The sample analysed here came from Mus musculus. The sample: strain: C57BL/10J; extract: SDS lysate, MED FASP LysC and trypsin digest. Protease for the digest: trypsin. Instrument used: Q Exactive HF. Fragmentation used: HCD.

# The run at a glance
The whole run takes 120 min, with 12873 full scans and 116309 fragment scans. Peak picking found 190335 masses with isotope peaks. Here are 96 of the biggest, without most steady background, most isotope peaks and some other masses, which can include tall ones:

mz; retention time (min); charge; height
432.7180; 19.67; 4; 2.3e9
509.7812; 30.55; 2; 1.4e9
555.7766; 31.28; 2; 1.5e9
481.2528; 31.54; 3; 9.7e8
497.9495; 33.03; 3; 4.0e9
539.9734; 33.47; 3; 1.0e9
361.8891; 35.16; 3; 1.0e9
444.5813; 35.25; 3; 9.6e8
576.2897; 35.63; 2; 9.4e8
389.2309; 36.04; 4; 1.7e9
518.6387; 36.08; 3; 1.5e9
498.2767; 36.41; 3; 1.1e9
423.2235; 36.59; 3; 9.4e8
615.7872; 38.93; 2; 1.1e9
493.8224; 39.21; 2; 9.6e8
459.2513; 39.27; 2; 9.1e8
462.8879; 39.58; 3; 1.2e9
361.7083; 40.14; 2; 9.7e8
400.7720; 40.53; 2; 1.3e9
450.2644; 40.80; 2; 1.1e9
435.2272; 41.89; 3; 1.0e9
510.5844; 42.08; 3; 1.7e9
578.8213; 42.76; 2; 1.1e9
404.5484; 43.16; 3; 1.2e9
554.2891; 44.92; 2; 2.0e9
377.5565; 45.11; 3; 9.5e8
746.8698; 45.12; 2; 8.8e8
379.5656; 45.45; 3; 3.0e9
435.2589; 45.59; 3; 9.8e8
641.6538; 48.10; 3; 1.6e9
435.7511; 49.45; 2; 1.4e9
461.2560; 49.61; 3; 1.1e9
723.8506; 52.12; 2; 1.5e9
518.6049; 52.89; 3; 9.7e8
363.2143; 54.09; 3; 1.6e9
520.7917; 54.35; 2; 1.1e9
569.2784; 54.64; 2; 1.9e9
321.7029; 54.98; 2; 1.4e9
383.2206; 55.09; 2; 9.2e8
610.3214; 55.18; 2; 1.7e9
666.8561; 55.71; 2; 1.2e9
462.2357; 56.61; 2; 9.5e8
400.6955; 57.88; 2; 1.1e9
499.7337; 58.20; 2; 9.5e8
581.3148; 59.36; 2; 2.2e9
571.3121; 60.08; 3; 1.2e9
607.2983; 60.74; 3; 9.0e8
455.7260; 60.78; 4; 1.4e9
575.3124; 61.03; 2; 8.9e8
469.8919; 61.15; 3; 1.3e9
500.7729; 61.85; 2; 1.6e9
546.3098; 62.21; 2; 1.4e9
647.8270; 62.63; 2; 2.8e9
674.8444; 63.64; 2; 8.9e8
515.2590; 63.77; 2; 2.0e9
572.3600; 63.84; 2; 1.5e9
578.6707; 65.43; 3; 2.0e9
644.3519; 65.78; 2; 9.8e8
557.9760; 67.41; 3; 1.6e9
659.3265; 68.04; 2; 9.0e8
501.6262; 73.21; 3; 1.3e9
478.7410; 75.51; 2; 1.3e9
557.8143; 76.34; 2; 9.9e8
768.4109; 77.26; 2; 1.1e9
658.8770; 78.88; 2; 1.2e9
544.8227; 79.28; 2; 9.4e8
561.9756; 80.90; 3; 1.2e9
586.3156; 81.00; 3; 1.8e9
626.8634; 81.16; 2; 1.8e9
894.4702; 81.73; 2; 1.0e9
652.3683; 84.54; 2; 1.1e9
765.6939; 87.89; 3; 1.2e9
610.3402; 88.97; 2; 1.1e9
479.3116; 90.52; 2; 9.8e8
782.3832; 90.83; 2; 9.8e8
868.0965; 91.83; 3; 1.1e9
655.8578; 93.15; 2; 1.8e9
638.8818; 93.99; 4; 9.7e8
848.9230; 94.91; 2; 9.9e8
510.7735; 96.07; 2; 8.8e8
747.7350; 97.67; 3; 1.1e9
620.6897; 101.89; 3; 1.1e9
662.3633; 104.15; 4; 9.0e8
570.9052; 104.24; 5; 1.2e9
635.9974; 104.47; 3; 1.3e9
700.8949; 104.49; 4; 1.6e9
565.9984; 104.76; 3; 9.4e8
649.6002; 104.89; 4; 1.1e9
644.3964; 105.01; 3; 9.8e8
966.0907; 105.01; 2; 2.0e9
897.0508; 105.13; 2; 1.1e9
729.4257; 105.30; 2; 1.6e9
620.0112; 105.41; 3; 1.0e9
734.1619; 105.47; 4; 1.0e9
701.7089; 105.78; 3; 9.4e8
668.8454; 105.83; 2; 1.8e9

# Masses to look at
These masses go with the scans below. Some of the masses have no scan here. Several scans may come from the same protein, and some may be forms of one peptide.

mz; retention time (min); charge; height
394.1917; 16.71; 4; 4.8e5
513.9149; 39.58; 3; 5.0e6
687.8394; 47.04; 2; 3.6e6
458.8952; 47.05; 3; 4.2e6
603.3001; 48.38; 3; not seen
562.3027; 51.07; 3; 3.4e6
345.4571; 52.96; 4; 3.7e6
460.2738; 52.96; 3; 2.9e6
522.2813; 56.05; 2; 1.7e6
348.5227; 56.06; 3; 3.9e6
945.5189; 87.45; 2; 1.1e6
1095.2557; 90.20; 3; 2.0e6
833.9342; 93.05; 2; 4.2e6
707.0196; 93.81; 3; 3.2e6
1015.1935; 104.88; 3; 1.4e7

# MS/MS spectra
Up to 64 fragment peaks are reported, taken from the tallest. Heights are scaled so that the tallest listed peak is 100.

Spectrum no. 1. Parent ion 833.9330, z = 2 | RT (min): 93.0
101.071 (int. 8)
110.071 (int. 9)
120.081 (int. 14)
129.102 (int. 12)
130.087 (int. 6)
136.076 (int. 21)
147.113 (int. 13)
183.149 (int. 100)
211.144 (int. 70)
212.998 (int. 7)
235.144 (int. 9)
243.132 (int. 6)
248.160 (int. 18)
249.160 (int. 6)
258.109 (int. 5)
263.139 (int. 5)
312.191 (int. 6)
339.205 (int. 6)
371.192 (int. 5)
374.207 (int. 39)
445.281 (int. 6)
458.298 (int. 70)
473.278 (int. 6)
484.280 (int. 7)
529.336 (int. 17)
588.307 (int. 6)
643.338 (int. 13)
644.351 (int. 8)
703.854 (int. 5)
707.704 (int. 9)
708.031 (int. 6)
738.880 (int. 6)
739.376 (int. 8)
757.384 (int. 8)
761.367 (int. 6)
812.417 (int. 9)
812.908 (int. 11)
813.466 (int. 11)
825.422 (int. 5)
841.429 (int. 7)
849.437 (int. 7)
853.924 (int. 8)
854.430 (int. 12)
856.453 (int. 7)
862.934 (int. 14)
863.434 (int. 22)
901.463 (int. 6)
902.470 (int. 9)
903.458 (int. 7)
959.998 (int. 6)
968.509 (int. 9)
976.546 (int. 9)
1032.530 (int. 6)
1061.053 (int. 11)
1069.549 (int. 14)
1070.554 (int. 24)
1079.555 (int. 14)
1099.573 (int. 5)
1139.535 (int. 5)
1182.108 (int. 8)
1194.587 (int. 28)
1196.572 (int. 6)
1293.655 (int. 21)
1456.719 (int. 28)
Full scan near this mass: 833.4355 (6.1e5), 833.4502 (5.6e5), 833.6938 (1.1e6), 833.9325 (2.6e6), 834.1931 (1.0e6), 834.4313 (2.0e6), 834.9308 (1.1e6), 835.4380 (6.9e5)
Sequences that fit:
  PIYVDCYGNLAPLTK (prob. 99%)
Protein: 480-kDa ankyrinG (Ank3, W6PPR4)
Peak annotations: 129.102 -> y1-H2O, 130.087 -> y1-NH3, 136.076 -> Y immonium, 147.113 -> y1, 183.149 -> a2, 211.144 -> b2, 235.144 -> int YV-CO, 248.160 -> y2, 263.139 -> int YV, 312.191 -> int PLT, 374.207 -> b3, 445.281 -> a4, 458.298 -> y4, 473.278 -> b4, 529.336 -> y5, 588.307 -> b5, 825.422 -> precursor-NH3^2+, 976.546 -> y9, 1079.555 -> y10, 1194.587 -> y11, 1293.655 -> y12, 1456.719 -> y13

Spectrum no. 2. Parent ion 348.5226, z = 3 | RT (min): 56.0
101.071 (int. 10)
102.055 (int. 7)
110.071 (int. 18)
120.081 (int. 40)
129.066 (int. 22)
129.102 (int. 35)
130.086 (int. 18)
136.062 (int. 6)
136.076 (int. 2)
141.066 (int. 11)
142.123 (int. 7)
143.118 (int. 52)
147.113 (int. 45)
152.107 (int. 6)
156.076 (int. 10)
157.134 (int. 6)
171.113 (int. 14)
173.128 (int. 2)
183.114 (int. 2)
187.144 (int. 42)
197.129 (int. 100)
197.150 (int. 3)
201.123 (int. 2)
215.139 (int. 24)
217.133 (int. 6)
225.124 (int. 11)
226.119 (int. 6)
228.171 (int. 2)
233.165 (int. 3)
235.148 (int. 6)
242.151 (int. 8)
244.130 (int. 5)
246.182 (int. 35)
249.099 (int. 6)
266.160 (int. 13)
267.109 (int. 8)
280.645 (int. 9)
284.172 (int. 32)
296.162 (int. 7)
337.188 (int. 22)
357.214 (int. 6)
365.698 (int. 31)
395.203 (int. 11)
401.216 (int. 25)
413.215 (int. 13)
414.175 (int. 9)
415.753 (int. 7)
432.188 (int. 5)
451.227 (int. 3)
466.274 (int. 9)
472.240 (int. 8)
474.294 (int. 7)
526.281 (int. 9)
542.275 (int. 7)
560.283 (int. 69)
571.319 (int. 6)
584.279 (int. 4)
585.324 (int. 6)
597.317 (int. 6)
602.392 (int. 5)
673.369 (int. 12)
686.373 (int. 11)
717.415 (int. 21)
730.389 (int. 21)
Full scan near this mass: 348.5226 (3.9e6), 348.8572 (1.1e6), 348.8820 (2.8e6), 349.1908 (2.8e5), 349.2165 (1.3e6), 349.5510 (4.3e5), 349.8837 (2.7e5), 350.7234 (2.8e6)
Sequences that fit:
  ELAGLFEHK (prob. 99%)
Protein: 480-kDa ankyrinG (Ank3, W6PPR4)
Peak annotations: 101.071 -> int AG-CO, 102.055 -> a1, 110.071 -> H immonium, 120.081 -> F immonium, 129.066 -> int AG, 129.102 -> y1-H2O, 130.086 -> y1-NH3, 143.118 -> int GL-CO, 147.113 -> y1, 171.113 -> int GL, 215.139 -> a2, 225.124 -> b2-H2O, 242.151 -> int LAG, 249.099 -> int EH-H2O, 266.160 -> y2-H2O, 267.109 -> int EH, 280.645 -> y4^2+, 284.172 -> y2, 296.162 -> b3-H2O, 337.188 -> y5^2+, 365.698 -> y6^2+, 395.203 -> y3-H2O, 401.216 -> y7^2+, 413.215 -> y3, 414.175 -> int FEH, 542.275 -> y4-H2O, 560.283 -> y4, 673.369 -> y5, 730.389 -> y6

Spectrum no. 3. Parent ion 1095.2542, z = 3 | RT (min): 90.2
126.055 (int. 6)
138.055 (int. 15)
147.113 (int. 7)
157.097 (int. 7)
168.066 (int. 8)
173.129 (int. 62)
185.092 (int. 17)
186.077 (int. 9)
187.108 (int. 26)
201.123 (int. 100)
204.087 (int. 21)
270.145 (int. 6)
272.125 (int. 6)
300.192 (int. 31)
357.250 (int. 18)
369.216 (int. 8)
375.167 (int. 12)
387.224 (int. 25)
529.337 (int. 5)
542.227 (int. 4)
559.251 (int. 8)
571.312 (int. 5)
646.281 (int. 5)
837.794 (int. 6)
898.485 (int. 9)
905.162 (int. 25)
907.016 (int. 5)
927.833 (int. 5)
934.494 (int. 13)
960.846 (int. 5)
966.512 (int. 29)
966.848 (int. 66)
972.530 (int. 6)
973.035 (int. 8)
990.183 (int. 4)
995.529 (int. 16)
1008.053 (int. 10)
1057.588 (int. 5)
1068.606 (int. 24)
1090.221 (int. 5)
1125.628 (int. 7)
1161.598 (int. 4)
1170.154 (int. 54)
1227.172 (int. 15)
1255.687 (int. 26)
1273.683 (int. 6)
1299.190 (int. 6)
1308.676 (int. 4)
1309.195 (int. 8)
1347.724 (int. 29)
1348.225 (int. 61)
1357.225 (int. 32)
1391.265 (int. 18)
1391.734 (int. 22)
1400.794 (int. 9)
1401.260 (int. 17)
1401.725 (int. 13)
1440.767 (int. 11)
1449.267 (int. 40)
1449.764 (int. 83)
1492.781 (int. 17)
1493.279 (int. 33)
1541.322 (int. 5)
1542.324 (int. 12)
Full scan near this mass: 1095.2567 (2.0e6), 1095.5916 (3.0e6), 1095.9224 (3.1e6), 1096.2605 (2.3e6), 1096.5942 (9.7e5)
Sequences that fit: none found

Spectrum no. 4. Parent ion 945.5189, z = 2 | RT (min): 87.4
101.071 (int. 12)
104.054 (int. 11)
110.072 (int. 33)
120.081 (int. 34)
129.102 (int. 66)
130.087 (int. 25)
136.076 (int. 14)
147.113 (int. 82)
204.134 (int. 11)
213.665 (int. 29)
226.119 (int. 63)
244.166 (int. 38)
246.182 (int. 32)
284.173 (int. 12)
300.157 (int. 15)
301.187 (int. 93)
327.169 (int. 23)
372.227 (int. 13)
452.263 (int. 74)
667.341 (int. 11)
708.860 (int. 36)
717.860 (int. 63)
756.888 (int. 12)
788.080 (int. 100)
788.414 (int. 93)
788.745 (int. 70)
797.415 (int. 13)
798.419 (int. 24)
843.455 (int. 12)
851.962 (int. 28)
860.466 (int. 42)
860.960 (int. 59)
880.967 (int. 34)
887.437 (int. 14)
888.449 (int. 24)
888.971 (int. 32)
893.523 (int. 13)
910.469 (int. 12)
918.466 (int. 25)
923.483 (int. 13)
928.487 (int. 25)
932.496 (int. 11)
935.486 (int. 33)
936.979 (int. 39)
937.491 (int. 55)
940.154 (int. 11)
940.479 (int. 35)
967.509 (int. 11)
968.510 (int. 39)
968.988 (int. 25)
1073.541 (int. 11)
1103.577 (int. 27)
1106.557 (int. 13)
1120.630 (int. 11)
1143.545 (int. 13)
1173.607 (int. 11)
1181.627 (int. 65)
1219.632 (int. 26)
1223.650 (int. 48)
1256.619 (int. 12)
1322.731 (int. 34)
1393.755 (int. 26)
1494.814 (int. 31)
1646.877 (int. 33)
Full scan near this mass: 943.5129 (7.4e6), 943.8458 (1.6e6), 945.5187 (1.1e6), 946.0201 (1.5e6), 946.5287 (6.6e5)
Sequences that fit:
  GLPQTAVCNLNITLPAHK (prob. 98%)
Protein: 480-kDa ankyrinG (Ank3, W6PPR4)
Peak annotations: 101.071 -> Q immonium, 110.072 -> H immonium, 129.102 -> y1-H2O, 130.087 -> y1-NH3, 147.113 -> y1, 284.173 -> y2, 327.169 -> int PQT, 452.263 -> y4, 851.962 -> y16-NH3^2+, 860.466 -> y16^2+, 893.523 -> y8, 1223.650 -> y11, 1322.731 -> y12, 1393.755 -> y13, 1494.814 -> y14

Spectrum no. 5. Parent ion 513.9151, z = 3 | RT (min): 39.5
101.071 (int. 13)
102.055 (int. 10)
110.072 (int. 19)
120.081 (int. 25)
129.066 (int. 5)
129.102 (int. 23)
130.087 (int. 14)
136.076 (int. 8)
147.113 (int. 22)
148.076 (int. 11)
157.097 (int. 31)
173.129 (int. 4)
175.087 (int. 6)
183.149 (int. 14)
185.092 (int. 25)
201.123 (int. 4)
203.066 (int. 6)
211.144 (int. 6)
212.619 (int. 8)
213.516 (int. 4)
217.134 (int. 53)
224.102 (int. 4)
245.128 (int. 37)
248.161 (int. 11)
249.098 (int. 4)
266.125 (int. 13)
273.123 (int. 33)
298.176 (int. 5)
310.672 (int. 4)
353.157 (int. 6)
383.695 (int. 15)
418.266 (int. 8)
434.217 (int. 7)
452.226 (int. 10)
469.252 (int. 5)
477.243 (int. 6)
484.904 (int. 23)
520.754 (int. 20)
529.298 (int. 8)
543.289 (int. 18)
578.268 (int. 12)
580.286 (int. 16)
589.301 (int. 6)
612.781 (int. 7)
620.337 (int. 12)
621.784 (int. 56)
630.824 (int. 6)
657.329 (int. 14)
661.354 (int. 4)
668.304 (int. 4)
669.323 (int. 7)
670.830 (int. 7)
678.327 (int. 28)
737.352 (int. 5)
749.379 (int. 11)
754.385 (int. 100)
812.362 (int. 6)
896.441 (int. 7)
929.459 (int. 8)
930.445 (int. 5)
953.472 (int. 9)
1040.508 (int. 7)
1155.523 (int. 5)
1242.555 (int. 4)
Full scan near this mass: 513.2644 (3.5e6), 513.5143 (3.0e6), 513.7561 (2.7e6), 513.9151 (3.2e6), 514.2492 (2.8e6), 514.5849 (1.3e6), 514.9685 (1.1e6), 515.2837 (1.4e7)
Sequences that fit:
  SPLSDSGFETRSEK (prob. 99%)
Protein: 480-kDa ankyrinG (Ank3, W6PPR4)
Peak annotations: 102.055 -> E immonium, 120.081 -> F immonium, 129.102 -> y1-H2O, 130.087 -> y1-NH3, 147.113 -> y1, 157.097 -> a2, 185.092 -> b2, 298.176 -> b3, 310.672 -> y5^2+, 477.243 -> y8^2+, 484.904 -> y13^3+, 520.754 -> y9^2+, 578.268 -> y10^2+, 612.781 -> y11-H2O^2+, 620.337 -> y5, 621.784 -> y11^2+, 669.323 -> y12-H2O^2+, 678.327 -> y12^2+, 749.379 -> y6, 896.441 -> y7, 953.472 -> y8, 1040.508 -> y9, 1155.523 -> y10, 1242.555 -> y11
Probably co-isolated: HQSVQLPREGQEDQGLTK, 4+, precursor 513.26. Ions: 248.161 -> y2, 266.125 -> b2, 353.157 -> b3, 418.266 -> y4, 452.226 -> b4, 580.286 -> b5, 661.354 -> y6

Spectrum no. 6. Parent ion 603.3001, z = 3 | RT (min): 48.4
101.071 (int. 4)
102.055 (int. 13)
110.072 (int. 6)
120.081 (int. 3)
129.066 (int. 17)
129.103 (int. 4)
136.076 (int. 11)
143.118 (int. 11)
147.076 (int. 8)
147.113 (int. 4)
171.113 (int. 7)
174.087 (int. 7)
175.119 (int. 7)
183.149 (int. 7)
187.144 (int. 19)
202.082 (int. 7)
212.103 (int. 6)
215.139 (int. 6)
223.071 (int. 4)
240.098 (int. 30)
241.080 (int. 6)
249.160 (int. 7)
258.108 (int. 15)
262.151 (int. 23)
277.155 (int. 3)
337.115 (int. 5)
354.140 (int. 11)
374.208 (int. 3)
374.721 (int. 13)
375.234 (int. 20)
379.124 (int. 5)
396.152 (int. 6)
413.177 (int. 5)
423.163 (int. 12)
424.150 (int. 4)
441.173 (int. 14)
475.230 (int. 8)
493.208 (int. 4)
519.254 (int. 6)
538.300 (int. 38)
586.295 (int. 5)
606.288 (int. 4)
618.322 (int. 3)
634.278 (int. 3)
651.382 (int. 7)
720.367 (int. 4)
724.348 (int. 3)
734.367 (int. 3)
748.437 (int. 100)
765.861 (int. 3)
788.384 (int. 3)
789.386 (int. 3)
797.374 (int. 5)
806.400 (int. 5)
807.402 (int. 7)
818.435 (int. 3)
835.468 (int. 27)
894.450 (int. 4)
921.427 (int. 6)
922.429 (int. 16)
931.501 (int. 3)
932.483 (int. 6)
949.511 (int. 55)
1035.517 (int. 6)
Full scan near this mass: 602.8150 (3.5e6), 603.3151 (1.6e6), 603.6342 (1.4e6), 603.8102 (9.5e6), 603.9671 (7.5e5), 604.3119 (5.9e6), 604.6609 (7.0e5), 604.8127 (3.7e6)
Sequences that fit:
  TLEQQENFEEVARSK (prob. 60%)
Protein: 480-kDa ankyrinG (Ank3, W6PPR4), if the peptide is right
Peak annotations: 101.071 -> Q immonium, 102.055 -> E immonium, 120.081 -> F immonium, 129.103 -> y1-H2O, 147.113 -> y1, 187.144 -> a2, 215.139 -> b2, 724.348 -> y12-NH3^2+, 788.384 -> y13-H2O^2+, 797.374 -> y13^2+, 818.435 -> y7
Probably co-isolated: EQNSPIYISR, 2+, precursor 603.81. Ions: 175.119 -> y1, 258.108 -> b2, 262.151 -> y2, 375.234 -> y3, 538.300 -> y4, 651.382 -> y5, 748.437 -> y6, 835.468 -> y7, 949.511 -> y8

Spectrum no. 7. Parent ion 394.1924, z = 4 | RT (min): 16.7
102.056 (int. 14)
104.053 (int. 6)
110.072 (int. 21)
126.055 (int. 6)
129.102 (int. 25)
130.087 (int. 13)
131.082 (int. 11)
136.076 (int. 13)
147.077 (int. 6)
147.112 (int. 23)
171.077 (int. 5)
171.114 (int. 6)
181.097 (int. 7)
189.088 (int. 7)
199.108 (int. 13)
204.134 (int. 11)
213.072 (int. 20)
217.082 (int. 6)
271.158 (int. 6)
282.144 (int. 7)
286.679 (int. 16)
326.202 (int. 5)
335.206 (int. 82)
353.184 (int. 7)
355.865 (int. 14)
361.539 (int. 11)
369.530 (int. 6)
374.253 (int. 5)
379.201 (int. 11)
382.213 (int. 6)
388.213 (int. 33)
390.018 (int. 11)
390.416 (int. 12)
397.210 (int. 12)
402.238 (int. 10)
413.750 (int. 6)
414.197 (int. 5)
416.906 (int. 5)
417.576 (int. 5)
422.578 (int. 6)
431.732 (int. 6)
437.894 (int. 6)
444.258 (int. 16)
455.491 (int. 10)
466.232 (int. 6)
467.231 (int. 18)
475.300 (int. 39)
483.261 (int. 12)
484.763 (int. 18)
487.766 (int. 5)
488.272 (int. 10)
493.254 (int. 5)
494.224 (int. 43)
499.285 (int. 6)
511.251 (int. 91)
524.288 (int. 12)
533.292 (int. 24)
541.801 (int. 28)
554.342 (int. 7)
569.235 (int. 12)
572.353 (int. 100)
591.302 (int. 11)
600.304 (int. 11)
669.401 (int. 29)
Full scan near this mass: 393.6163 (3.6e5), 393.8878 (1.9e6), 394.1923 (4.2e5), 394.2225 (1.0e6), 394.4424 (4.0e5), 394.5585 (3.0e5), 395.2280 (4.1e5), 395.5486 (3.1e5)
Sequences that fit:
  ASSEEEDHSRVLSK (prob. 55%)
Protein: 480-kDa ankyrinG (Ank3, W6PPR4), if the peptide is right
Peak annotations: 102.056 -> E immonium, 110.072 -> H immonium, 129.102 -> y1-H2O, 130.087 -> y1-NH3, 131.082 -> a2, 147.112 -> y1, 413.750 -> y7^2+, 591.302 -> y10-H2O^2+, 600.304 -> y10^2+

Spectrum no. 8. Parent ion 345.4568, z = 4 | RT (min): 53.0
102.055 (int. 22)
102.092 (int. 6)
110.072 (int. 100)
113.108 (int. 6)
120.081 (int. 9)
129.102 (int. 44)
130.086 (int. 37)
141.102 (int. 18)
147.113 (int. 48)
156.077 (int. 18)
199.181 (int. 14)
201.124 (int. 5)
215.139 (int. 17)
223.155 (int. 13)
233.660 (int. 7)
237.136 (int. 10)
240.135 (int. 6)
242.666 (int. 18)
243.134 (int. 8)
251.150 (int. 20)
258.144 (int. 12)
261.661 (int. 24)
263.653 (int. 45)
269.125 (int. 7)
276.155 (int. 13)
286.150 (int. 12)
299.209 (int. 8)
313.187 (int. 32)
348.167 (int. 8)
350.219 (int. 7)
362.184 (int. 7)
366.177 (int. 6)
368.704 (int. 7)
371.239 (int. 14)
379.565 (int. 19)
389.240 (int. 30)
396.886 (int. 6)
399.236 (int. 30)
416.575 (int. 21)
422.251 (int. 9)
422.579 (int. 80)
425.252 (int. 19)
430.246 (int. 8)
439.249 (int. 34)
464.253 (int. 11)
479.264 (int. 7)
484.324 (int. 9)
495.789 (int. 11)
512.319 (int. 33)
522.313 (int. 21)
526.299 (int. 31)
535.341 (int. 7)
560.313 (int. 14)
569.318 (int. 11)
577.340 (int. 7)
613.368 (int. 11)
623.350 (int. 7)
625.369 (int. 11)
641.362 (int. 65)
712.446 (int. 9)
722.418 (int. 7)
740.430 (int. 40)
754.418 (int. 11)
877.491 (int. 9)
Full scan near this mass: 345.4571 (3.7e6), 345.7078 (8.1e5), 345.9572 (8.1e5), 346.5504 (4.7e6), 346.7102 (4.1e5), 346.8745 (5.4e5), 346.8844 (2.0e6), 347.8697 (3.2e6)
Sequences that fit:
  LERIIEVHIEK (prob. 99%)
Protein: 480-kDa ankyrinG (Ank3, W6PPR4)
Peak annotations: 102.055 -> E immonium, 110.072 -> H immonium, 129.102 -> y1-H2O, 130.086 -> y1-NH3, 147.113 -> y1, 215.139 -> a2, 223.155 -> int HI-CO, 237.136 -> int VH, 243.134 -> b2, 251.150 -> int HI, 258.144 -> y2-H2O, 263.653 -> y4^2+, 276.155 -> y2, 286.150 -> int ER, 313.187 -> y5^2+, 348.167 -> int EVH-H2O, 350.219 -> int VHI, 366.177 -> int EVH, 368.704 -> y6-H2O^2+, 371.239 -> a3, 379.565 -> y9^3+, 389.240 -> y3, 399.236 -> b3, 422.579 -> y10^3+, 479.264 -> int IEVH, 484.324 -> a4, 495.789 -> b8^2+, 512.319 -> b4, 526.299 -> y4, 625.369 -> y5

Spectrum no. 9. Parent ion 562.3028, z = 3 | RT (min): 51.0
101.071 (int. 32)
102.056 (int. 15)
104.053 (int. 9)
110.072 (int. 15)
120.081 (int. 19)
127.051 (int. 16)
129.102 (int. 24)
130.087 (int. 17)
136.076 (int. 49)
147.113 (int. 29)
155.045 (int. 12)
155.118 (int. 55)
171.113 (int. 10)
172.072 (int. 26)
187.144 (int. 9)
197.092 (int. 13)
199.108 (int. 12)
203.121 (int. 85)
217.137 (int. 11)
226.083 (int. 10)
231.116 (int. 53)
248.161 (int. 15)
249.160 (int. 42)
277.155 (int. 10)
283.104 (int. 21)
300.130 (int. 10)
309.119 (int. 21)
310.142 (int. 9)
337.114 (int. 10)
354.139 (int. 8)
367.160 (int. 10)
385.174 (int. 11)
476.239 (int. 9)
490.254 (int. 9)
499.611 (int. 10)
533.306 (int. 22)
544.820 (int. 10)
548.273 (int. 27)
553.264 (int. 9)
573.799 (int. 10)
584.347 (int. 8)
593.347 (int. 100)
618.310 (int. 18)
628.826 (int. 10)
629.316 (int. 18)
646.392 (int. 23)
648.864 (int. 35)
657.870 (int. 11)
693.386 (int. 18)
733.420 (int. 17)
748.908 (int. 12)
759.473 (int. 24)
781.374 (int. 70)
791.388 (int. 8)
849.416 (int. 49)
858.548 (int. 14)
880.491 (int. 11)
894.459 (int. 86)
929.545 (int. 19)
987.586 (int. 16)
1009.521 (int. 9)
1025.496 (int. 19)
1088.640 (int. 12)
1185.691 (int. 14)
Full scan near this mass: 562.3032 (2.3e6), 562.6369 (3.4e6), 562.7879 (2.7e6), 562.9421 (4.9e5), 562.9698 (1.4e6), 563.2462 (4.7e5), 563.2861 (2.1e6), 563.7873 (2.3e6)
Sequences that fit:
  GNQAEPTEVIIRETK (prob. 99%)
Protein: 480-kDa ankyrinG (Ank3, W6PPR4)
Peak annotations: 101.071 -> Q immonium, 102.056 -> E immonium, 129.102 -> y1-H2O, 130.087 -> y1-NH3, 147.113 -> y1, 155.045 -> b2-NH3, 172.072 -> b2, 248.161 -> y2, 283.104 -> b3-NH3, 300.130 -> b3, 354.139 -> b4-NH3, 533.306 -> y4, 544.820 -> y9^2+, 584.347 -> y10-H2O^2+, 593.347 -> y10^2+, 646.392 -> y5, 648.864 -> y11-H2O^2+, 657.870 -> y11^2+, 693.386 -> y12^2+, 748.908 -> y13-NH3^2+, 759.473 -> y6, 858.548 -> y7, 987.586 -> y8, 1088.640 -> y9, 1185.691 -> y10
Probably co-isolated: VMIYQDEVK, 2+, precursor 562.79. Ions: 231.116 -> b2, 490.254 -> y4, 618.310 -> y5, 781.374 -> y6, 894.459 -> y7, 1025.496 -> y8

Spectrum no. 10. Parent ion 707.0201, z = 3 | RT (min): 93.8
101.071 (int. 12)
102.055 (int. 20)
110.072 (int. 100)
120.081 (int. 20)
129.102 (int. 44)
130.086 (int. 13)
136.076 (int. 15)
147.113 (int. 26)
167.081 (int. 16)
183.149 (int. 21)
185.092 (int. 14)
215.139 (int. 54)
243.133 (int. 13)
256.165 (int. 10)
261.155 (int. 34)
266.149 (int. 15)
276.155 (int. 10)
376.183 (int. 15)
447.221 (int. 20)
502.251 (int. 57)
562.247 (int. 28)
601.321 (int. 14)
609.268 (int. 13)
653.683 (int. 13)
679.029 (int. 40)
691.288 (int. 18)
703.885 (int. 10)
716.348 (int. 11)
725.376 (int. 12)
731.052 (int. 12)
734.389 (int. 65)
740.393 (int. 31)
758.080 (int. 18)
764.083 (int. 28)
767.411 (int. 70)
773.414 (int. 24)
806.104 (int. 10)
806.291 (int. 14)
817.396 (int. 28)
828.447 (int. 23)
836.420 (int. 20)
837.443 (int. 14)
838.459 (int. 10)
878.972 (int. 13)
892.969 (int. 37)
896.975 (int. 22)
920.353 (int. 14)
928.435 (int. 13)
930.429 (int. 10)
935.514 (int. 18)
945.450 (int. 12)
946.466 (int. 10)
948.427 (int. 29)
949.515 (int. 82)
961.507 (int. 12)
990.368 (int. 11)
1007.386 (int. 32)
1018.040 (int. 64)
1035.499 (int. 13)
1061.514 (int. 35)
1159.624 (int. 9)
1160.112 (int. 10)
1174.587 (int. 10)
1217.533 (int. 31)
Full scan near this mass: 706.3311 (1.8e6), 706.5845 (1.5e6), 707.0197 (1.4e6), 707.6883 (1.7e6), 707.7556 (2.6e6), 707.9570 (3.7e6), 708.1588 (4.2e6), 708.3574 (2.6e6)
Sequences that fit:
  EDLMRMTAILQTDVPEEK (prob. 99%)
Protein: 480-kDa ankyrinG (Ank3, W6PPR4)
Peak annotations: 101.071 -> Q immonium, 102.055 -> a1, 129.102 -> y1-H2O, 130.086 -> y1-NH3, 147.113 -> y1, 276.155 -> y2, 502.251 -> y4, 601.321 -> y5, 716.348 -> y6, 817.396 -> y7, 928.435 -> y8-NH3, 930.429 -> b8-H2O, 945.450 -> y8, 948.427 -> b8, 1061.514 -> b9, 1174.587 -> b10

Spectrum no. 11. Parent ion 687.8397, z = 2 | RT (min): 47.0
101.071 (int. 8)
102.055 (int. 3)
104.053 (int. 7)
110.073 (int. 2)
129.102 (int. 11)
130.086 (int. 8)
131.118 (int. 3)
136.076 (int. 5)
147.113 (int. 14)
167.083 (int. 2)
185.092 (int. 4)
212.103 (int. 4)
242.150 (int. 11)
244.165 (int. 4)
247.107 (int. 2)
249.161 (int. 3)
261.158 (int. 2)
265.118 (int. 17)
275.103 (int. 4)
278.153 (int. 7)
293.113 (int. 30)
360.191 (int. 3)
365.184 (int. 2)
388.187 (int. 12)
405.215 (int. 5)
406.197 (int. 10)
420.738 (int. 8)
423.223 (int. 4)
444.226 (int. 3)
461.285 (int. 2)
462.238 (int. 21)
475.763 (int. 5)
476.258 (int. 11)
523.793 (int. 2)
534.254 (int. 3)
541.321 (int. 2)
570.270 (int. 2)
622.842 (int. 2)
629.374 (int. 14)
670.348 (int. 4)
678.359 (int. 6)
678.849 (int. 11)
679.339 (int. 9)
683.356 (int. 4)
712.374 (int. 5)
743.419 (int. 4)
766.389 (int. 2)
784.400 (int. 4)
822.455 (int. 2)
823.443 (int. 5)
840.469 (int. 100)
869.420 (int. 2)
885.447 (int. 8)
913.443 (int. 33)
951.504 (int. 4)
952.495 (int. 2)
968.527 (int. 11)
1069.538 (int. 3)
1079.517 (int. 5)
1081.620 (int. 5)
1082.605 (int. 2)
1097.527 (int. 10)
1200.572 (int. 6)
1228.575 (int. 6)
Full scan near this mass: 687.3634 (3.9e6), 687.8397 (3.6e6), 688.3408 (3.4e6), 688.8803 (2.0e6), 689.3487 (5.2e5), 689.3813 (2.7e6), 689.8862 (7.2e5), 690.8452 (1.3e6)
Sequences that fit:
  RYSYLTEPSMK (prob. 99%)
Protein: 480-kDa ankyrinG (Ank3, W6PPR4)
Peak annotations: 102.055 -> E immonium, 104.053 -> M immonium, 129.102 -> y1-H2O, 130.086 -> y1-NH3, 136.076 -> Y immonium, 147.113 -> y1, 278.153 -> y2, 365.184 -> y3, 444.226 -> y4-H2O, 462.238 -> y4, 570.270 -> b4, 683.356 -> b5, 766.389 -> b6-H2O, 784.400 -> b6, 885.447 -> a7, 913.443 -> b7, 1069.538 -> a9, 1079.517 -> b9-H2O, 1097.527 -> b9, 1200.572 -> y10-H2O, 1228.575 -> b10

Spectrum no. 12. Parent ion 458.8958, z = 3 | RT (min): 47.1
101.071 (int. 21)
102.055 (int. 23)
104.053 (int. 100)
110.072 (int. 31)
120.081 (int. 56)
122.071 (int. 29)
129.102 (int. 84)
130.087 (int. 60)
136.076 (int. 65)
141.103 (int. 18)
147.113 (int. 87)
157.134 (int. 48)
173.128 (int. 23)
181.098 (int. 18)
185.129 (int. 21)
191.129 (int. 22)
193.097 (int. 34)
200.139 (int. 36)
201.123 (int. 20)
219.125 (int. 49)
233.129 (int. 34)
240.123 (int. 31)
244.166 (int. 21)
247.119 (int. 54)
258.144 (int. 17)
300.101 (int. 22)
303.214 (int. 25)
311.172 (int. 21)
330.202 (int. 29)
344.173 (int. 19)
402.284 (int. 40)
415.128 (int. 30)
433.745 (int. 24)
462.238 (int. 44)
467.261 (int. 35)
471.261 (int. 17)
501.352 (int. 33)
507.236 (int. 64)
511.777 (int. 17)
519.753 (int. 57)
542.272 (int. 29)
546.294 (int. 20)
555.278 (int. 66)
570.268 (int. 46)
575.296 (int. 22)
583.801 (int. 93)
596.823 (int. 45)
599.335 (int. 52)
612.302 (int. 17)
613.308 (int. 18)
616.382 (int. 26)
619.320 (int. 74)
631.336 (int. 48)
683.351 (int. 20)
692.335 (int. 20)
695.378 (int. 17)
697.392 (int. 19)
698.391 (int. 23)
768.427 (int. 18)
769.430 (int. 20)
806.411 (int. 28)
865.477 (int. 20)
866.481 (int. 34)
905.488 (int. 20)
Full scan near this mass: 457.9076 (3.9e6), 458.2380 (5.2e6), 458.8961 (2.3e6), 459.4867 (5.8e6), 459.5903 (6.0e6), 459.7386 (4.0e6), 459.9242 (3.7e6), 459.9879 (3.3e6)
The same neutral mass as scan 11, at another charge and at about the same time. Recurring here: scan 11's b4, b5, y1 and y4.
Sequences that fit:
  RYSYLTEPSMK (prob. 90%)
Protein: 480-kDa ankyrinG (Ank3, W6PPR4)
Peak annotations: 102.055 -> E immonium, 104.053 -> M immonium, 129.102 -> y1-H2O, 130.087 -> y1-NH3, 136.076 -> Y immonium, 147.113 -> y1, 462.238 -> y4, 542.272 -> a4, 570.268 -> b4, 683.351 -> b5, 692.335 -> y6

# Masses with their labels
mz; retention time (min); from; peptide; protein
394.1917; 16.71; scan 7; ASSEEEDHSRVLSK (uncertain); Ank3, if the peptide is right
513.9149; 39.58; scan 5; SPLSDSGFETRSEK; Ank3
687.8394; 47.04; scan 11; RYSYLTEPSMK; Ank3
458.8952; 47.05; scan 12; RYSYLTEPSMK; Ank3
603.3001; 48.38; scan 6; TLEQQENFEEVARSK (uncertain); Ank3, if the peptide is right
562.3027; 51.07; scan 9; GNQAEPTEVIIRETK; Ank3
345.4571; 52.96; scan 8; LERIIEVHIEK; Ank3
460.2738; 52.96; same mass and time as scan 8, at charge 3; LERIIEVHIEK; Ank3
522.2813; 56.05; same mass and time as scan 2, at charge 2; ELAGLFEHK; Ank3
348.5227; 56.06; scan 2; ELAGLFEHK; Ank3
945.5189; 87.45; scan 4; GLPQTAVCNLNITLPAHK; Ank3
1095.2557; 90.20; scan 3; unknown; -
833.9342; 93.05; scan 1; PIYVDCYGNLAPLTK; Ank3
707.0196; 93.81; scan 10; EDLMRMTAILQTDVPEEK; Ank3
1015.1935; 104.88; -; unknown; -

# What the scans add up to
- Scans 1, 2, 4, 5, 8, 9, 10, 11 and 12: 8 peptides of 480-kDa ankyrinG (Ank3, W6PPR4). These scans cover residues 1364-1378, 1423-1440, 1467-1477, 1909-1926, 2113-2126, 2279-2287 and 2316-2341 of its 4332 residues. Scans 6 and 7 may belong here too.